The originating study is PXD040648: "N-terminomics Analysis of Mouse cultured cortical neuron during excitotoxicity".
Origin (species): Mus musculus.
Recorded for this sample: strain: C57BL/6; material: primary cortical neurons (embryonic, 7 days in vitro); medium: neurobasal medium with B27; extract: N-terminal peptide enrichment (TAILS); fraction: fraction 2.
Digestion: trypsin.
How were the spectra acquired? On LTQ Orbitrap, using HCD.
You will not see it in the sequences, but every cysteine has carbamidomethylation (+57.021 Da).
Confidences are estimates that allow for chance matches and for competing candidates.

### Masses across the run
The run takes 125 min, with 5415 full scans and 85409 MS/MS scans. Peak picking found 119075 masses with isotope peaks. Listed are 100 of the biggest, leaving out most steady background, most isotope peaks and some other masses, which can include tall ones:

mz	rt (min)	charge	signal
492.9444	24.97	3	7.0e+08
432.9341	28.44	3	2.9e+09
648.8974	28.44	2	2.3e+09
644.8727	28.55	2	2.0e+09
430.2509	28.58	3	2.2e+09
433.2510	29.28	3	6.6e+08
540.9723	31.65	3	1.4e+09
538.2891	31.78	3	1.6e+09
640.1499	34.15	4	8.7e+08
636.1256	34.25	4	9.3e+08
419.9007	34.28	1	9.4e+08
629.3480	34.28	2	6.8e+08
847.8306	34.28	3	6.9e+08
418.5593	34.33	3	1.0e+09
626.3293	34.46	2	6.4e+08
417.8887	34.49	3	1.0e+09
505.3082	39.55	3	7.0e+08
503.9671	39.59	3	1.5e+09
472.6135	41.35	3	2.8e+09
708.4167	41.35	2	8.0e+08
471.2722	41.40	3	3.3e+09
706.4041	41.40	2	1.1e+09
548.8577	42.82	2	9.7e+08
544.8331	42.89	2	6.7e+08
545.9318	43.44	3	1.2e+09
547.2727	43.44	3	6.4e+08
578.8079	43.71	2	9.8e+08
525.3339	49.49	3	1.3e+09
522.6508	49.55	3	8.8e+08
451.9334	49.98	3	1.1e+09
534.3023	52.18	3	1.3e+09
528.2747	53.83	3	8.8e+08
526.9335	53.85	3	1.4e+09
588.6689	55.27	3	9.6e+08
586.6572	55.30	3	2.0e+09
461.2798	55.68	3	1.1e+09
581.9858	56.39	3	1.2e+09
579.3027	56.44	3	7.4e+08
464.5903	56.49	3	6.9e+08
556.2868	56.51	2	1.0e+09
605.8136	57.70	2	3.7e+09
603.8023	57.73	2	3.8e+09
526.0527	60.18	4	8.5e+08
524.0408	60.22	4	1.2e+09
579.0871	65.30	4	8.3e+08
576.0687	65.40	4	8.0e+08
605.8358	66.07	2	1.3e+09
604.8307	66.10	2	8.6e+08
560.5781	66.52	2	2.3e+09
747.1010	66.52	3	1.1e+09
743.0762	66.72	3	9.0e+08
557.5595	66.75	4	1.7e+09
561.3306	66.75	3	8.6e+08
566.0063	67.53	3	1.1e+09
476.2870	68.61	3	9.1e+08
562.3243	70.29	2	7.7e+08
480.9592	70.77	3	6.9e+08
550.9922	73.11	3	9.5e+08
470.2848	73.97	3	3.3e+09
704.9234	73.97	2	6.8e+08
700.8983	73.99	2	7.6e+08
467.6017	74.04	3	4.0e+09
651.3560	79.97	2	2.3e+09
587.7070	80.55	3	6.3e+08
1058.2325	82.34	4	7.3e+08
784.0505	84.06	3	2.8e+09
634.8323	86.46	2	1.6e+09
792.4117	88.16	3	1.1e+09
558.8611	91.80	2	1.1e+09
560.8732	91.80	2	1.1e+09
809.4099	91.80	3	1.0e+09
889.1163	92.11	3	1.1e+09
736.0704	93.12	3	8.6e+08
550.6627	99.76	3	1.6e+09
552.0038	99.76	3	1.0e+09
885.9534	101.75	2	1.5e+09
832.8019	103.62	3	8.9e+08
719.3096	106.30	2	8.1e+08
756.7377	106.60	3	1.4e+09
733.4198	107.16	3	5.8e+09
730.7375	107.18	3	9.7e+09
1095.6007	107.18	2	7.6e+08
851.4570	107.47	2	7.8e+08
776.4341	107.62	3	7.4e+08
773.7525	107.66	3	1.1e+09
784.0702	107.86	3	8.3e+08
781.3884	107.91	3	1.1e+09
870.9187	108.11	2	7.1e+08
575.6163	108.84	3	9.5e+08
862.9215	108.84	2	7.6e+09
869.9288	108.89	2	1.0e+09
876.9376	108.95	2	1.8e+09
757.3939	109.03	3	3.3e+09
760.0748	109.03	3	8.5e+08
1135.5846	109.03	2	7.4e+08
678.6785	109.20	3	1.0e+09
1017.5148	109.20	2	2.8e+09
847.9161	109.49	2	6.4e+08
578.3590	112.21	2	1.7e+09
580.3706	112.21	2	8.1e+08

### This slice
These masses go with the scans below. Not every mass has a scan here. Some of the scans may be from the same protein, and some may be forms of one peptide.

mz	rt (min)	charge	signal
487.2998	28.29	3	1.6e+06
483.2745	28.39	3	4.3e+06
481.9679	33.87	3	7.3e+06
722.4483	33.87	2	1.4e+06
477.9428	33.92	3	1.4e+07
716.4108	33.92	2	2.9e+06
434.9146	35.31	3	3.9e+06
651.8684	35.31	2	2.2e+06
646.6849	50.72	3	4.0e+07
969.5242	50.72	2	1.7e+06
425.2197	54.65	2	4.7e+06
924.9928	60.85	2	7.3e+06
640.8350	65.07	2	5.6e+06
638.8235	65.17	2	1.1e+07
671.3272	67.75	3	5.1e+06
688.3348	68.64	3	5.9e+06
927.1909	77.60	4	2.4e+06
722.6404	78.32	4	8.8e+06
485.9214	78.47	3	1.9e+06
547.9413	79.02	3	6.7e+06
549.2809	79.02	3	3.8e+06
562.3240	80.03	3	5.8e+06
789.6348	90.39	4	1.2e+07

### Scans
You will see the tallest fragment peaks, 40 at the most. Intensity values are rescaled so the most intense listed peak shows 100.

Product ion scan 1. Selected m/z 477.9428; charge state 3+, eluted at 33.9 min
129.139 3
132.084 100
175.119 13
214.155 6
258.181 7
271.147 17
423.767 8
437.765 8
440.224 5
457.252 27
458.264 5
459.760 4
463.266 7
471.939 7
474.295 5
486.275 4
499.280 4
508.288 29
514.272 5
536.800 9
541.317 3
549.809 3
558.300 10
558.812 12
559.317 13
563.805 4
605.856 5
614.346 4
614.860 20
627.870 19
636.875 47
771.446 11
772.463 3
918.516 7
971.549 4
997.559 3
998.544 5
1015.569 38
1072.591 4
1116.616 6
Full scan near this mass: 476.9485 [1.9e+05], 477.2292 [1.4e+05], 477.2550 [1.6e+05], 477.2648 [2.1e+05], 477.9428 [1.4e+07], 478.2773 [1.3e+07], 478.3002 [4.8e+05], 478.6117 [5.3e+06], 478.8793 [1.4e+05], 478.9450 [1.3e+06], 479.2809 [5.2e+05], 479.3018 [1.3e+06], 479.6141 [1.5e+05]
Putative peptide: [Dimethyl]-MK[Dimethyl]TPFGK[Dimethyl]TPGQR - 0.90
Fragment matches:
- 132.084: a1
- 636.875: y11++
- 1015.569: y9
- 508.288: y9++
- 457.252: y4
- 627.870: y11-H2O++
- 175.119: y1
- 559.317: y10++ M+1
- 558.812: y10++
- 771.446: y7
- 558.300: y5
- 437.765: b7++
- 918.516: y8
- 258.181: K[Dimethyl]T internal
- 471.939: prec-H2O+++
- 1116.616: y10
- 214.155: GK[Dimethyl] internal
- 440.224: y4-NH3
- 998.544: y9-NH3
- 499.280: y9-H2O++
- 459.760: y8++
- 549.809: y10-H2O++
- 997.559: y9-H2O

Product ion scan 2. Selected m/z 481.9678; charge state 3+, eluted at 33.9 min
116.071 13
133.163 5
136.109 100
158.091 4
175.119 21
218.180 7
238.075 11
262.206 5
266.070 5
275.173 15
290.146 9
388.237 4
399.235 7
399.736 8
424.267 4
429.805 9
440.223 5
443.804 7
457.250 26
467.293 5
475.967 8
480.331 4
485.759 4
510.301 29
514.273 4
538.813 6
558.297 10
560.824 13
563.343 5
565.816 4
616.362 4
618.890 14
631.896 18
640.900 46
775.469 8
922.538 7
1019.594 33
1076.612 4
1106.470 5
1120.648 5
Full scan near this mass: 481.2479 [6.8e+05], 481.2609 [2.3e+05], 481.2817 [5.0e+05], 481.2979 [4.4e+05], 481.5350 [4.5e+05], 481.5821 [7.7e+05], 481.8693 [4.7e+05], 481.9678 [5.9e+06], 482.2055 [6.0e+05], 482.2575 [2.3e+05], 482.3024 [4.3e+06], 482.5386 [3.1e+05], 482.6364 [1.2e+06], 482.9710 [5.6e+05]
Against scan 1, this peptide measures about 12.08 Da heavier. The peaks in common include that scan's y1, y4 and y5. Shifted by that mass, divided by the ion's charge: that scan's b7++ to 443.804.
Putative peptide: [Dimethyl:2H(4)]-MK[Dimethyl:2H(4)]TPFGK[Dimethyl:2H(4)]TPGQR - 0.90
Fragment matches:
- 136.109: a1
- 640.900: y11++
- 1019.594: y9
- 510.301: y9++
- 457.250: y4
- 175.119: y1
- 631.896: y11-H2O++
- 560.824: y10++
- 558.297: y5
- 775.469: y7
- 475.967: prec-H2O+++
- 922.538: y8
- 443.804: b7++
- 218.180: GK[Dimethyl:2H(4)] internal
- 262.206: K[Dimethyl:2H(4)]T internal
- 1120.648: y10
- 440.223: y4-NH3
- 158.091: y1-NH3
- 388.237: y7++

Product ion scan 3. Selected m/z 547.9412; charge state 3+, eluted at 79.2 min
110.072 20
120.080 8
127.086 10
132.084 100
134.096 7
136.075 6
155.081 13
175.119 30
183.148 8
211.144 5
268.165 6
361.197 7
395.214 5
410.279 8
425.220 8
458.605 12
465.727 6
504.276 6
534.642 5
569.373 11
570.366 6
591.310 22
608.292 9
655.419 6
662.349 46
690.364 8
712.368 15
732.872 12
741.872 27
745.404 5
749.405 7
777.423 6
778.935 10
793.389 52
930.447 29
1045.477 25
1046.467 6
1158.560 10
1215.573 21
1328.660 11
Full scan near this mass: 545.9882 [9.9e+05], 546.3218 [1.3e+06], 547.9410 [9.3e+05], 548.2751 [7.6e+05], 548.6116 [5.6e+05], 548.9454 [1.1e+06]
Putative peptide: [Dimethyl]-MGPLGLDHMASSIER - 0.90
Fragment matches:
- 132.084: a1
- 793.389: y7
- 662.349: y6
- 175.119: y1
- 930.447: y8
- 741.872: y14++
- 1045.477: y9
- 591.310: y5
- 1215.573: y11
- 110.072: imm. H
- 712.368: b7
- 155.081: GP internal
- 732.872: y14-H2O++
- 1328.660: y12
- 127.086: GP-CO internal
- 1158.560: y10
- 608.292: y11++
- 183.148: PL-CO internal
- 425.220: b8++
- 504.276: y4
- 465.727: y8++
- 268.165: GPL internal
- 211.144: PL internal

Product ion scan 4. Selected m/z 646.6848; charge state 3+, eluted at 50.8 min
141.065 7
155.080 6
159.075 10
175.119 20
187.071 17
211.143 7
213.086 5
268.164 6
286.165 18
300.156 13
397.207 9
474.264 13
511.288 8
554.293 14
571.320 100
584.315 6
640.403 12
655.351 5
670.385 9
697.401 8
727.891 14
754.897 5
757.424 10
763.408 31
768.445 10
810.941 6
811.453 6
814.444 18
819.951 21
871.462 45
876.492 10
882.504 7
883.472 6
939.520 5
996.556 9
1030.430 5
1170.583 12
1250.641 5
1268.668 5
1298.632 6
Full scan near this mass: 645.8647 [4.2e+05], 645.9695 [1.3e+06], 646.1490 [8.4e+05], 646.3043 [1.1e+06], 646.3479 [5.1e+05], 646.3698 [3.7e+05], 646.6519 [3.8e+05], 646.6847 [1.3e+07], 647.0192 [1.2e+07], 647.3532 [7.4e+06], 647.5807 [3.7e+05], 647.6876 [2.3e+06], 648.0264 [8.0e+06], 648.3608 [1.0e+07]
Putative peptide: GEIIAK[Dimethyl]QGGGGAGGSVPGIER - 0.90
Fragment matches:
- 571.320: y5
- 871.462: y9
- 763.408: y17++
- 819.951: y18++
- 175.119: y1
- 814.444: y8
- 286.165: y5++
- 187.071: b2
- 554.293: y5-NH3
- 727.891: y16++
- 474.264: y4
- 300.156: b3
- 640.403: b6
- 1170.583: y14
- 876.492: y19++
- 159.075: a2
- 757.424: y7
- 397.207: PGIE internal
- 670.385: y6
- 996.556: b11
- 882.504: b9
- 155.080: PG internal
- 268.164: PGI internal
- 810.941: y18-H2O++
- 1298.632: y15
- 1250.641: b15-H2O
- 1268.668: b15
- 939.520: b10
- 754.897: y17-NH3++

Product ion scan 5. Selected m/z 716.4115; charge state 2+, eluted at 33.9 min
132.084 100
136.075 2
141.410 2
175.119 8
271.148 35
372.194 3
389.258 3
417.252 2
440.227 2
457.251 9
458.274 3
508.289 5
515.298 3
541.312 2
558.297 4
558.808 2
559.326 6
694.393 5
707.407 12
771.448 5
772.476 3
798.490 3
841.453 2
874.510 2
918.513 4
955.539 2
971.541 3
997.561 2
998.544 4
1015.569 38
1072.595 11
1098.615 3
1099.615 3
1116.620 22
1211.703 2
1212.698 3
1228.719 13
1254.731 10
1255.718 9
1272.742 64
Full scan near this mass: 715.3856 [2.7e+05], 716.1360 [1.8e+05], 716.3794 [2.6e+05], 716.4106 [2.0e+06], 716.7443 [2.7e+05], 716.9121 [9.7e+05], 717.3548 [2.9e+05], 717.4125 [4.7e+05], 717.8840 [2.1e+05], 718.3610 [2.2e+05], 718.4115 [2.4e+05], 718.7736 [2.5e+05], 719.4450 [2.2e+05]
The same neutral mass as scan 1, at another charge and at about the same time. Recurring here: that scan's y4, y5, y7, y8, y9, y9++, y10 and y10++.
Putative peptide: [Dimethyl]-MK[Dimethyl]TPFGK[Dimethyl]TPGQR - 0.90
Fragment matches:
- 132.084: a1
- 1272.742: y11
- 1015.569: y9
- 1116.620: y10
- 707.407: prec-H2O++
- 1254.731: y11-H2O
- 1255.718: y11-NH3
- 457.251: y4
- 175.119: y1
- 559.326: PFGK[Dimethyl]T internal
- 508.289: y9++
- 771.448: y7
- 998.544: y9-NH3
- 918.513: y8
- 558.297: y5
- 1099.615: y10-H2O M+1
- 458.274: PFGK[Dimethyl] internal
- 1098.615: y10-H2O
- 389.258: a3
- 558.808: y10++
- 440.227: y4-NH3
- 997.561: y9-H2O
- 417.252: b3

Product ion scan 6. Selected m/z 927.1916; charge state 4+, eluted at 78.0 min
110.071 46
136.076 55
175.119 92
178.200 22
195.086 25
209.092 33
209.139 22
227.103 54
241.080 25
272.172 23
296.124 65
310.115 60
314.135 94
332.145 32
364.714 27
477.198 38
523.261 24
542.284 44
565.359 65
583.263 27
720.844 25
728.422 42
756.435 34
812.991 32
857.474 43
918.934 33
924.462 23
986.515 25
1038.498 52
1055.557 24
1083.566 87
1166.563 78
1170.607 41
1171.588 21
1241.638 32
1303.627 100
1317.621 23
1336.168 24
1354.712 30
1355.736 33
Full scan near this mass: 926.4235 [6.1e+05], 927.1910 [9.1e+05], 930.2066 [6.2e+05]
Putative peptide: [Dimethyl]-TTSYM[Oxidation]NGHVTEESDSGIK[Dimethyl]NLDLASPEEYPK[Dimethyl]HR - 0.40; or anything else - 0.60
Fragment matches:
- 314.135: SPE internal
- 175.119: y1
- 1083.566: y8
- 565.359: y4
- 296.124: SPE-H2O internal
- 136.076: imm. Y
- 227.103: PE internal
- 110.071: imm. H
- 542.284: y8++
- 857.474: y6
- 728.422: y5
- 1170.607: y9
- 209.092: PE-H2O internal
- 1241.638: y10
- 1354.712: y11
- 364.714: y5++
- 195.086: GH internal
- 986.515: y7
- 1336.168: y23++
- 1055.557: y18++

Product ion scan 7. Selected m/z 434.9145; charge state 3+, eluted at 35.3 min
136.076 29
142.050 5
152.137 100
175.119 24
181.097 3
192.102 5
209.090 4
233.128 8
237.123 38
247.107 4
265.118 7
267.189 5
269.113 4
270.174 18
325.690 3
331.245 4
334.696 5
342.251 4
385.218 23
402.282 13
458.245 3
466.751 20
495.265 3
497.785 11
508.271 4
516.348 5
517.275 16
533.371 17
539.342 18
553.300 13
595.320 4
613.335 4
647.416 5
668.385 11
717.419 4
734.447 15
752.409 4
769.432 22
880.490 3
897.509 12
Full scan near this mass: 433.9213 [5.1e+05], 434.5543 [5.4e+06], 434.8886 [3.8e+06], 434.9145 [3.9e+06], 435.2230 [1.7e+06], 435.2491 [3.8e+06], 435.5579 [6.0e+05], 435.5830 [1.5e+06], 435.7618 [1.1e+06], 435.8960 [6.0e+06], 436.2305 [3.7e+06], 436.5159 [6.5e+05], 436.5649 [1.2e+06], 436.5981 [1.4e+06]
Putative peptide: [Dimethyl:2H(4)]-FEPYSNPTK[Dimethyl:2H(4)]R - 0.90
Fragment matches:
- 152.137: a1
- 136.076: imm. Y
- 175.119: y1
- 533.371: y4
- 734.447: y6
- 553.300: y9-H2O++
- 897.509: y7
- 497.785: y8++
- 516.348: y4-NH3
- 647.416: y5
- 267.189: y4++
- 717.419: y6-NH3
- 880.490: y7-NH3

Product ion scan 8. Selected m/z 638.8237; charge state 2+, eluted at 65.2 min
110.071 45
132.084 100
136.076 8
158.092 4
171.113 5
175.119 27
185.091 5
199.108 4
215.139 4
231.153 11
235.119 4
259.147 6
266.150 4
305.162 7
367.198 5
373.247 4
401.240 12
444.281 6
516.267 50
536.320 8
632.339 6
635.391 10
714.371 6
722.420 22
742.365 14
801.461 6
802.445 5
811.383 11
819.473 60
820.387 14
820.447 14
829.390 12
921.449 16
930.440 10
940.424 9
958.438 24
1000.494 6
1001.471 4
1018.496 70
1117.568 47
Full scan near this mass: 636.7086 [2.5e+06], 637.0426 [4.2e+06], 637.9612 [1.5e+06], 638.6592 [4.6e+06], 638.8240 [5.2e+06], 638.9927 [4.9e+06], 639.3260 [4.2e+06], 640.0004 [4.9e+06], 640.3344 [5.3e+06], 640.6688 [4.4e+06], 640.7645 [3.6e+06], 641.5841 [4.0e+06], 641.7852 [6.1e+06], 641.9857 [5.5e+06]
Putative peptide: [Dimethyl]-MVPTGMGASLER - 0.90
Fragment matches:
- 132.084: a1
- 1018.496: y10
- 1117.568: y11
- 175.119: y1
- 921.449: y9
- 820.387: y8
- 231.153: a2
- 1000.494: y10-H2O
- 632.339: y6
- 259.147: b2
- 171.113: PT-CO internal
- 158.092: y1-NH3
- 199.108: PT internal
- 1001.471: y10-NH3

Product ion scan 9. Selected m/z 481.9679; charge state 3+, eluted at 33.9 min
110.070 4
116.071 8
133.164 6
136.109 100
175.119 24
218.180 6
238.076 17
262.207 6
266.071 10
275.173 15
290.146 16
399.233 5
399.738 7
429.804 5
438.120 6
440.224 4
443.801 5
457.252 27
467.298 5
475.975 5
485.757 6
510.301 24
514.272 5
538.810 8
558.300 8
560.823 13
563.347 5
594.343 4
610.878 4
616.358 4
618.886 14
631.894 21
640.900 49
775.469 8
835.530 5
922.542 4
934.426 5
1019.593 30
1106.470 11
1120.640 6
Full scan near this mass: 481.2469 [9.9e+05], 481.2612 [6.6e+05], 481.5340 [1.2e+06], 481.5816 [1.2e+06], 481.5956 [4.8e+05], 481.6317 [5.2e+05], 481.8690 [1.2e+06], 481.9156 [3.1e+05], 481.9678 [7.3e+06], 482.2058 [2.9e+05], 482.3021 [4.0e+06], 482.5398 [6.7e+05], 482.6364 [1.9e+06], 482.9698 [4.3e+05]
The same precursor as scan 2 and at about the same time. Recurring here: that scan's y5, y7, y8, y9, y9++, y10, y10++ and y11++.
Putative peptide: [Dimethyl:2H(4)]-MK[Dimethyl:2H(4)]TPFGK[Dimethyl:2H(4)]TPGQR - 0.90
Fragment matches:
- 136.109: a1
- 640.900: y11++
- 1019.593: y9
- 457.252: y4
- 510.301: y9++
- 175.119: y1
- 631.894: y11-H2O++
- 560.823: y10++
- 775.469: y7
- 558.300: y5
- 218.180: GK[Dimethyl:2H(4)] internal
- 262.207: K[Dimethyl:2H(4)]T internal
- 1120.640: y10
- 563.347: PFGK[Dimethyl:2H(4)]T internal
- 443.801: b7++
- 922.542: y8
- 440.224: y4-NH3

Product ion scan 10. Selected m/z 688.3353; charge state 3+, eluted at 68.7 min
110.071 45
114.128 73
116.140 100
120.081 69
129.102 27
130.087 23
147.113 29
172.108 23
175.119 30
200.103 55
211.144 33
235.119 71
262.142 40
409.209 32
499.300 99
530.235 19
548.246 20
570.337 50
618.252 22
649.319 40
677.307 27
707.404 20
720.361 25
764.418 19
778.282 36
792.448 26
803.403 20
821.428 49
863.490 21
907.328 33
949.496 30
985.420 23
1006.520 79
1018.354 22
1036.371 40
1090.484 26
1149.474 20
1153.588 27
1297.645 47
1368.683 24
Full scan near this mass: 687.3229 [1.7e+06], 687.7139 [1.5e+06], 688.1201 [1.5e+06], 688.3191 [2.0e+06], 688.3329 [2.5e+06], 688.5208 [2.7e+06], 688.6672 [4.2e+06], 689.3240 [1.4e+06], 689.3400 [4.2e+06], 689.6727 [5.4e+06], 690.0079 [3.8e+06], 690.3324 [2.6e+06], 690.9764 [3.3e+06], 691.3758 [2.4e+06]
Putative peptide: [Dimethyl]-GNFGGSFAGSFGGAGGHAPGVAR - 0.90
Fragment matches:
- 499.300: y5
- 1006.520: y12
- 120.081: imm. F
- 200.103: b2
- 570.337: y6
- 1297.645: y15
- 110.071: imm. H
- 649.319: y15++
- 175.119: y1
- 949.496: y11
- 1153.588: y13
- 677.307: b7-H2O
- 1368.683: y16
- 172.108: a2
- 548.246: b6
- 764.418: y8
- 530.235: b6-H2O

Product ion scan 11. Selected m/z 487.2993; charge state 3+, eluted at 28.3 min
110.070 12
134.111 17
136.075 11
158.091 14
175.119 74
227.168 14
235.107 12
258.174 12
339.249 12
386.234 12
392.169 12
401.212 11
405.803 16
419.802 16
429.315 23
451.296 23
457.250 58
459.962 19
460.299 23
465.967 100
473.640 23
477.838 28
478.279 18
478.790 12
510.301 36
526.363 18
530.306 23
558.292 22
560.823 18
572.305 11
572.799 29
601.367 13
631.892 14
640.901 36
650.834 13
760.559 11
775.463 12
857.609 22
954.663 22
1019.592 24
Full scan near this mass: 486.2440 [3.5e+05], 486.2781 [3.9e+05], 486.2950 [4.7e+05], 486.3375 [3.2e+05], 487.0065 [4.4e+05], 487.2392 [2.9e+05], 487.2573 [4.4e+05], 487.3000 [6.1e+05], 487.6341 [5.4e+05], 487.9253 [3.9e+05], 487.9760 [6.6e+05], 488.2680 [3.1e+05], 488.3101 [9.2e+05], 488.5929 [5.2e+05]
Relative to scan 9, the neutral mass is about 15.99 Da heavier. Recurring here: scan 9's y1, y4, y5, y7, y9, y9++, y10++ and y11++.
Putative peptide: [Dimethyl:2H(4)]-M[Oxidation]K[Dimethyl:2H(4)]TPFGK[Dimethyl:2H(4)]TPGQR - 0.90
Fragment matches:
- 465.967: prec-CH4SO+++
- 175.119: y1
- 457.250: y4
- 640.901: y11++
- 510.301: y9++
- 1019.592: y9
- 558.292: y5
- 560.823: y10++
- 158.091: y1-NH3
- 631.892: y11-H2O++
- 775.463: y7

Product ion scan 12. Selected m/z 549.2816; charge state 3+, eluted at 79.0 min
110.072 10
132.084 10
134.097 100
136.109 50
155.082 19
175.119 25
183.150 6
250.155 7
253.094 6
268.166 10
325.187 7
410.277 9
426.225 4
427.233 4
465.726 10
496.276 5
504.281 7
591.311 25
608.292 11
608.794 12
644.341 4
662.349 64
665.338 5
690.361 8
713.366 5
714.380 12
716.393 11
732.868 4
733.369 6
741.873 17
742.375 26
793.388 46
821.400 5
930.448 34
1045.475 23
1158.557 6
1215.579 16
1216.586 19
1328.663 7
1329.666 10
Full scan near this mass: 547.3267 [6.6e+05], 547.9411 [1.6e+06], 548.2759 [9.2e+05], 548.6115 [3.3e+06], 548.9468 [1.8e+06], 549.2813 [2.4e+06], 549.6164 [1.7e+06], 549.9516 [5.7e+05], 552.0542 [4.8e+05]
Compared with scan 3, the neutral mass is about 4.02 Da heavier. The peaks in common include that scan's y8, y8++, y9, y10, y11, y11++, y12 and y14++. Shifted by that mass, divided by the ion's charge: that scan's b7 to 716.393, b8++ to 427.233.
Putative peptide: [Dimethyl:2H(4)]-MGPLGLDHMASSIER - 0.90
Fragment matches:
- 662.349: y6
- 136.109: a1
- 793.388: y7
- 930.448: y8
- 742.375: y14++ M+1
- 175.119: y1
- 591.311: y5
- 1045.475: y9
- 155.082: GP internal
- 1216.586: y11 M+1
- 741.873: y14++
- 1215.579: y11
- 608.794: y11++ M+1
- 608.292: y11++
- 716.393: b7
- 110.072: imm. H
- 268.166: GPL internal
- 1329.666: y12 M+1
- 465.726: y8++
- 1328.663: y12
- 504.281: y4
- 325.187: GPLG internal
- 733.369: y14-H2O++ M+1
- 253.094: DH internal
- 1158.557: y10
- 713.366: y13++
- 496.276: PLGLD internal
- 644.341: y6-H2O
- 732.868: y14-H2O++
- 427.233: b8++

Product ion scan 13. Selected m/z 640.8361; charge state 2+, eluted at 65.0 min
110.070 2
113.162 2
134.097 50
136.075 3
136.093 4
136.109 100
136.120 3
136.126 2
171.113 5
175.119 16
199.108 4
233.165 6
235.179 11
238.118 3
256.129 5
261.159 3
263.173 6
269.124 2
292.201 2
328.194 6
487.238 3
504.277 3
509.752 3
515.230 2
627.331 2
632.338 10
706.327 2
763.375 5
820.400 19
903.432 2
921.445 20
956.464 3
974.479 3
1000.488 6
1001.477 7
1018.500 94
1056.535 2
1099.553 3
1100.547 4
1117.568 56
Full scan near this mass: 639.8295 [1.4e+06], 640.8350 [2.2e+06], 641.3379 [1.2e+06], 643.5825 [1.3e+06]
Compared with scan 8, the neutral mass is about 4.02 Da heavier. Shared peaks include that scan's y1, y6, y8, y9, y10 and y11. Moved by the same mass: scan 8's b2 to 263.173.
Putative peptide: [Dimethyl:2H(4)]-MVPTGMGASLER - 0.90
Fragment matches:
- 136.109: a1
- 1018.500: y10
- 1117.568: y11
- 921.445: y9
- 820.400: y8
- 175.119: y1
- 235.179: a2
- 632.338: y6
- 1001.477: y10-NH3
- 1000.488: y10-H2O
- 263.173: b2
- 256.129: PTG internal
- 171.113: PT-CO internal
- 763.375: y7
- 199.108: PT internal
- 1100.547: y11-NH3
- 504.277: y4
- 1099.553: y11-H2O
- 509.752: y10++
- 238.118: PTG-H2O internal
- 515.230: PTGMGA internal
- 903.432: y9-H2O

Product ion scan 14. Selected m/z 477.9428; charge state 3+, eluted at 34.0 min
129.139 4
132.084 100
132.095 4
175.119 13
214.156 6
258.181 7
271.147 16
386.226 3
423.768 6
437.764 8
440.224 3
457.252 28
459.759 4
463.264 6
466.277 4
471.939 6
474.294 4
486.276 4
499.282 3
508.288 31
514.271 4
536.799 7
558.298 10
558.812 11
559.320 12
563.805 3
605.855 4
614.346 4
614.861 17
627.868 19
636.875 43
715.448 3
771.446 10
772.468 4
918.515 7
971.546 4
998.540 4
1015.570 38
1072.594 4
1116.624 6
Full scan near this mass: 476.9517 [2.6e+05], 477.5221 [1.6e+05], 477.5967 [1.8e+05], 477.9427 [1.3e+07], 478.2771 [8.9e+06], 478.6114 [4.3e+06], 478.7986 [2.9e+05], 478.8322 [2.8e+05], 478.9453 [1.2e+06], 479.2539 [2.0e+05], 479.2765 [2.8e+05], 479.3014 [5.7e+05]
The same precursor as scan 1 and at about the same time. Shared peaks include that scan's y7, y8, y8++, y9, y9++, y10, y10++ and y11++.
Putative peptide: [Dimethyl]-MK[Dimethyl]TPFGK[Dimethyl]TPGQR - 0.90
Fragment matches:
- 132.084: a1
- 636.875: y11++
- 1015.570: y9
- 508.288: y9++
- 457.252: y4
- 627.868: y11-H2O++
- 175.119: y1
- 559.320: PFGK[Dimethyl]T internal
- 558.812: y10++
- 771.446: y7
- 558.298: y5
- 437.764: b7++
- 918.515: y8
- 258.181: K[Dimethyl]T internal
- 471.939: prec-H2O+++
- 1116.624: y10
- 214.156: GK[Dimethyl] internal
- 459.759: y8++
- 998.540: y9-NH3
- 440.224: y4-NH3
- 386.226: y7++
- 499.282: y9-H2O++

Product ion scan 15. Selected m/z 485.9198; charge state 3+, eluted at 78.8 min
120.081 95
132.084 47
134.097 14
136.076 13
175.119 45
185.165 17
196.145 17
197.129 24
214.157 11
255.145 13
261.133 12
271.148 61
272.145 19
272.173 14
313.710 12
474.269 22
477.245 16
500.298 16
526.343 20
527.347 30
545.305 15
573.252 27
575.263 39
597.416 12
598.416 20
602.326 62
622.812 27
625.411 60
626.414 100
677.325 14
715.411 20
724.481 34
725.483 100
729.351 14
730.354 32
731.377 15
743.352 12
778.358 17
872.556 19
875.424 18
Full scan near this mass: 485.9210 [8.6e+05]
Putative peptide: [Dimethyl]-MGPAMGPALGAGIER - 0.40; or anything else - 0.60
Fragment matches:
- 602.326: y6
- 132.084: a1
- 175.119: y1
- 573.252: b6
- 474.269: y4
- 715.411: y7
- 545.305: y5

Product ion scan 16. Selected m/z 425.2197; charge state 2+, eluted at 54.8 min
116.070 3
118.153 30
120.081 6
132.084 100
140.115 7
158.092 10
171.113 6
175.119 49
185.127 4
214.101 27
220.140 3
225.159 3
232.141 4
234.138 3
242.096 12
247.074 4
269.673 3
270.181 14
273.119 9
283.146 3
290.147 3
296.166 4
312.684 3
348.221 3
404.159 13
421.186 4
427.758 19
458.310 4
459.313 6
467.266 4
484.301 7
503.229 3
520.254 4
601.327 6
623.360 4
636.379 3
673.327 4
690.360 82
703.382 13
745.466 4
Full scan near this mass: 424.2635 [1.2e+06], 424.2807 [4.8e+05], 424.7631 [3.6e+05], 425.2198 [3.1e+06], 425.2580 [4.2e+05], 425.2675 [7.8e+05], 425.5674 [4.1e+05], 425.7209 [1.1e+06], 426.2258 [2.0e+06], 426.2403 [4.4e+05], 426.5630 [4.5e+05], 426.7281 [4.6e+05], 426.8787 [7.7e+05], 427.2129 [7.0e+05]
Putative peptide: [Dimethyl]-MGLVMDR - 0.90
Fragment matches:
- 132.084: a1
- 690.360: y6
- 175.119: y1
- 270.181: GLV internal
- 404.159: y3-NH3
- 158.092: y1-NH3
- 273.119: y2-NH3
- 171.113: GL internal
- 421.186: y3
- 247.074: MD internal
- 520.254: y4
- 290.147: y2
- 503.229: y4-NH3

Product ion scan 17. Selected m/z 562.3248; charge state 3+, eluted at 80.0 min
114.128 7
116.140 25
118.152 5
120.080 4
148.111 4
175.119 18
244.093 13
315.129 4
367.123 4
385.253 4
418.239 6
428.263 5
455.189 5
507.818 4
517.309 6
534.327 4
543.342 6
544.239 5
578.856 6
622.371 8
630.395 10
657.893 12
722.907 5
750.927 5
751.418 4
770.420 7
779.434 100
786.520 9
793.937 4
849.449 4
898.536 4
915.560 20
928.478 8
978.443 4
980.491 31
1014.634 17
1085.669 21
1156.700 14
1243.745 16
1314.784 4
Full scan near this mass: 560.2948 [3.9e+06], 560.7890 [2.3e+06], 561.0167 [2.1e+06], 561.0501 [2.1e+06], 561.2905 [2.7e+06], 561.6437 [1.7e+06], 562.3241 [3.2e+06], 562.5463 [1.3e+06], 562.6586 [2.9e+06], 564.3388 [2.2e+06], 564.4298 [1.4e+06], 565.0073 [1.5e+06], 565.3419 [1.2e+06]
Putative peptide: [Dimethyl]-VGGEASAAVEK[Dimethyl]LVSGVR - 0.90
Fragment matches:
- 779.434: y16++
- 1085.669: y10
- 915.560: y8
- 175.119: y1
- 1014.634: y9
- 1243.745: y12
- 1156.700: y11
- 244.093: GGE internal
- 657.893: y13++
- 630.395: y6
- 786.520: y7
- 622.371: y12++
- 770.420: y16-H2O++
- 578.856: y11++
- 543.342: y10++
- 418.239: y4
- 517.309: y5
- 750.927: y15++
- 315.129: GGEA internal
- 507.818: y9++
- 385.253: y7-NH3++
- 898.536: y8-NH3
- 534.327: y10-H2O++
- 1314.784: y13

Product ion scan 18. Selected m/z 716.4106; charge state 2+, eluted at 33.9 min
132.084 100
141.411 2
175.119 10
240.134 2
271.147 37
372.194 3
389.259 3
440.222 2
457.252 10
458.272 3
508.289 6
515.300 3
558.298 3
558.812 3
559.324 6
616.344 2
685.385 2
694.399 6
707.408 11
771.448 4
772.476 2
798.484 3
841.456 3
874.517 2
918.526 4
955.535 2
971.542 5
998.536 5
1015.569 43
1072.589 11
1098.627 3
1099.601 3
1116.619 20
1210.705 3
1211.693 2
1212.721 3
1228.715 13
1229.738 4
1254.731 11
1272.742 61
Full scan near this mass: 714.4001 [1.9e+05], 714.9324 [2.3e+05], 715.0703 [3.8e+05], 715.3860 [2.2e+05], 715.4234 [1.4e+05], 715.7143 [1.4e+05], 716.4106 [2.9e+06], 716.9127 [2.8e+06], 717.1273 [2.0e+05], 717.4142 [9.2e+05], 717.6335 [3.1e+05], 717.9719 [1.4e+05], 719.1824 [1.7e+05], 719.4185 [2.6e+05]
Same neutral mass as scan 1, in a different charge state and at about the same time. The peaks in common include scan 1's y4, y5, y7, y8, y9, y9++, y10 and y10++.
Putative peptide: [Dimethyl]-MK[Dimethyl]TPFGK[Dimethyl]TPGQR - 0.90
Fragment matches:
- 132.084: a1
- 1272.742: y11
- 1015.569: y9
- 1116.619: y10
- 707.408: prec-H2O++
- 1254.731: y11-H2O
- 457.252: y4
- 175.119: y1
- 559.324: PFGK[Dimethyl]T internal
- 508.289: y9++
- 998.536: y9-NH3
- 771.448: y7
- 918.526: y8
- 389.259: a3
- 558.298: y5
- 558.812: y10++
- 1099.601: y10-NH3
- 440.222: y4-NH3
- 874.517: b7

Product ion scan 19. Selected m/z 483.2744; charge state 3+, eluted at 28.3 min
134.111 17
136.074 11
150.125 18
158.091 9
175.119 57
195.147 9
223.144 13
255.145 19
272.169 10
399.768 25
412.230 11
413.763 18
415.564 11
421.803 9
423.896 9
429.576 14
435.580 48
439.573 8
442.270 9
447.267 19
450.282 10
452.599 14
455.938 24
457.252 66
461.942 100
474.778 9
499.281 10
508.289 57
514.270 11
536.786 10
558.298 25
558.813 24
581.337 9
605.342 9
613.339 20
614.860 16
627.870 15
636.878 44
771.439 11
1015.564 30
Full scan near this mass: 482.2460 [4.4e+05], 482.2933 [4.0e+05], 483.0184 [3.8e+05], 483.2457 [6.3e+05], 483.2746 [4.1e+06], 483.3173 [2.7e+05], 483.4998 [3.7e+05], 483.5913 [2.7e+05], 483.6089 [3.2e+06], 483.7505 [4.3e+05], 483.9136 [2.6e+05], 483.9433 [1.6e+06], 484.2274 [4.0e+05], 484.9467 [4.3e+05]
Compared with scan 5, the neutral mass is about 15.99 Da heavier. Recurring here: scan 5's y1, y4, y5, y7, y9, y9++ and y10++.
Putative peptide: [Dimethyl]-M[Oxidation]K[Dimethyl]TPFGK[Dimethyl]TPGQR - 0.90
Fragment matches:
- 461.942: prec-CH4SO+++
- 457.252: y4
- 508.289: y9++
- 175.119: y1
- 636.878: y11++
- 1015.564: y9
- 558.298: y5
- 558.813: y10++
- 627.870: y11-H2O++
- 771.439: y7
- 499.281: y9-H2O++
- 158.091: y1-NH3

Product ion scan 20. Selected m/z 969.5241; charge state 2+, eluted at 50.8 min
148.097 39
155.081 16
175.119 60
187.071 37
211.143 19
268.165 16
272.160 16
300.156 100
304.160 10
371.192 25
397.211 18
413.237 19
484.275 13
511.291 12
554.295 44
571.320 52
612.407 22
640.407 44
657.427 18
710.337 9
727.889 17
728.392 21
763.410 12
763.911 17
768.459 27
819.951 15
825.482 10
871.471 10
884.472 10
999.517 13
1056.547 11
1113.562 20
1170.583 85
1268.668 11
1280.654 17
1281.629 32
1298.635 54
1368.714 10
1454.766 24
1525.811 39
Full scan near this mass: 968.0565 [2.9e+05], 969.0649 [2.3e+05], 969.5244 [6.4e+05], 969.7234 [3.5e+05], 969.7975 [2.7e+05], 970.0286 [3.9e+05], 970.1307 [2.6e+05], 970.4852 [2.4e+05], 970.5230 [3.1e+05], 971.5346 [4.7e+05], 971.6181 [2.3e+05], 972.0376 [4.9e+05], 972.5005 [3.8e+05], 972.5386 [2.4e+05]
The same neutral mass as scan 4, at another charge and at about the same time. The peaks in common include that scan's y1, y5, y9, y14, y15, y16++, y17++ and y18++.
Putative peptide: GEIIAK[Dimethyl]QGGGGAGGSVPGIER - 0.90
Fragment matches:
- 300.156: b3
- 1170.583: y14
- 175.119: y1
- 1298.635: y15
- 571.320: y5
- 554.295: y5-NH3
- 640.407: b6
- 1525.811: y17
- 187.071: b2
- 1281.629: y15-NH3
- 768.459: b7
- 1454.766: y16
- 612.407: a6
- 728.392: y16++ M+1
- 1113.562: y13
- 413.237: b4
- 397.211: PGIE internal
- 763.911: y17++ M+1
- 727.889: y16++
- 1280.654: y15-H2O
- 272.160: a3
- 155.081: PG internal
- 268.165: PGI internal
- 819.951: y18++
- 484.275: b5
- 999.517: y11
- 763.410: y17++
- 1056.547: y12
- 1268.668: b15
- 825.482: b8
- 304.160: y2
- 871.471: y9

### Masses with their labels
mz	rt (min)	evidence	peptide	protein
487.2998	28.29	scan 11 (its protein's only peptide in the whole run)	[Dimethyl:2H(4)]-M[Oxidation]K[Dimethyl:2H(4)]TPFGK[Dimethyl:2H(4)]TPGQR	Spin1 (rests on one peptide)
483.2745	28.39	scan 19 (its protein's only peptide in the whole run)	[Dimethyl]-M[Oxidation]K[Dimethyl]TPFGK[Dimethyl]TPGQR	Spin1 (rests on one peptide)
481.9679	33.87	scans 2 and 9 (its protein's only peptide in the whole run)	[Dimethyl:2H(4)]-MK[Dimethyl:2H(4)]TPFGK[Dimethyl:2H(4)]TPGQR	Spin1 (rests on one peptide)
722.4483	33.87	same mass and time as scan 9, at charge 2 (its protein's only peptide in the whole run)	[Dimethyl:2H(4)]-MK[Dimethyl:2H(4)]TPFGK[Dimethyl:2H(4)]TPGQR	Spin1 (rests on one peptide)
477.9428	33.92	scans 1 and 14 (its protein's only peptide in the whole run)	[Dimethyl]-MK[Dimethyl]TPFGK[Dimethyl]TPGQR	Spin1 (rests on one peptide)
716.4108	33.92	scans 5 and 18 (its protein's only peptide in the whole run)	[Dimethyl]-MK[Dimethyl]TPFGK[Dimethyl]TPGQR	Spin1 (rests on one peptide)
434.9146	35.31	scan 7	[Dimethyl:2H(4)]-FEPYSNPTK[Dimethyl:2H(4)]R	Hnrnpm
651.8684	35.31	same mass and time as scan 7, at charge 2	[Dimethyl:2H(4)]-FEPYSNPTK[Dimethyl:2H(4)]R	Hnrnpm
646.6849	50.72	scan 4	GEIIAK[Dimethyl]QGGGGAGGSVPGIER	Hnrnpm
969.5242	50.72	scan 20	GEIIAK[Dimethyl]QGGGGAGGSVPGIER	Hnrnpm
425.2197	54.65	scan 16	[Dimethyl]-MGLVMDR	Hnrnpm
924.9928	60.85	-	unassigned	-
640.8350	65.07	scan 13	[Dimethyl:2H(4)]-MVPTGMGASLER	Hnrnpm
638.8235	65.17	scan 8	[Dimethyl]-MVPTGMGASLER	Hnrnpm
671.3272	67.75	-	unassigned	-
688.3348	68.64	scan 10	[Dimethyl]-GNFGGSFAGSFGGAGGHAPGVAR	Hnrnpm
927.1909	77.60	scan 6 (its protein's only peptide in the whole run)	[Dimethyl]-TTSYM[Oxidation]NGHVTEESDSGIK[Dimethyl]NLDLASPEEYPK[Dimethyl]HR (only a guess)	Pals1, if the peptide is right (rests on one peptide)
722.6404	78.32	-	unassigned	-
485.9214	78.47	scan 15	[Dimethyl]-MGPAMGPALGAGIER (only a guess)	Hnrnpm, if the peptide is right
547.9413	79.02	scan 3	[Dimethyl]-MGPLGLDHMASSIER	Hnrnpm
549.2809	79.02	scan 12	[Dimethyl:2H(4)]-MGPLGLDHMASSIER	Hnrnpm
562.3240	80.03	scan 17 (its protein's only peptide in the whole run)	[Dimethyl]-VGGEASAAVEK[Dimethyl]LVSGVR	Cdkn2aipnl (rests on one peptide)
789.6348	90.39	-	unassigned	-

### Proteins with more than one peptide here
- Scans 3, 4, 7, 8, 10, 12, 13, 16 and 20: 6 peptides of Heterogeneous nuclear ribonucleoprotein M (Hnrnpm, Q9D0E1). These scans cover residues 60-69, 382-402, 436-442, 456-470, 531-542 and 627-649 of its 729 residues. Scan 15 may belong here too.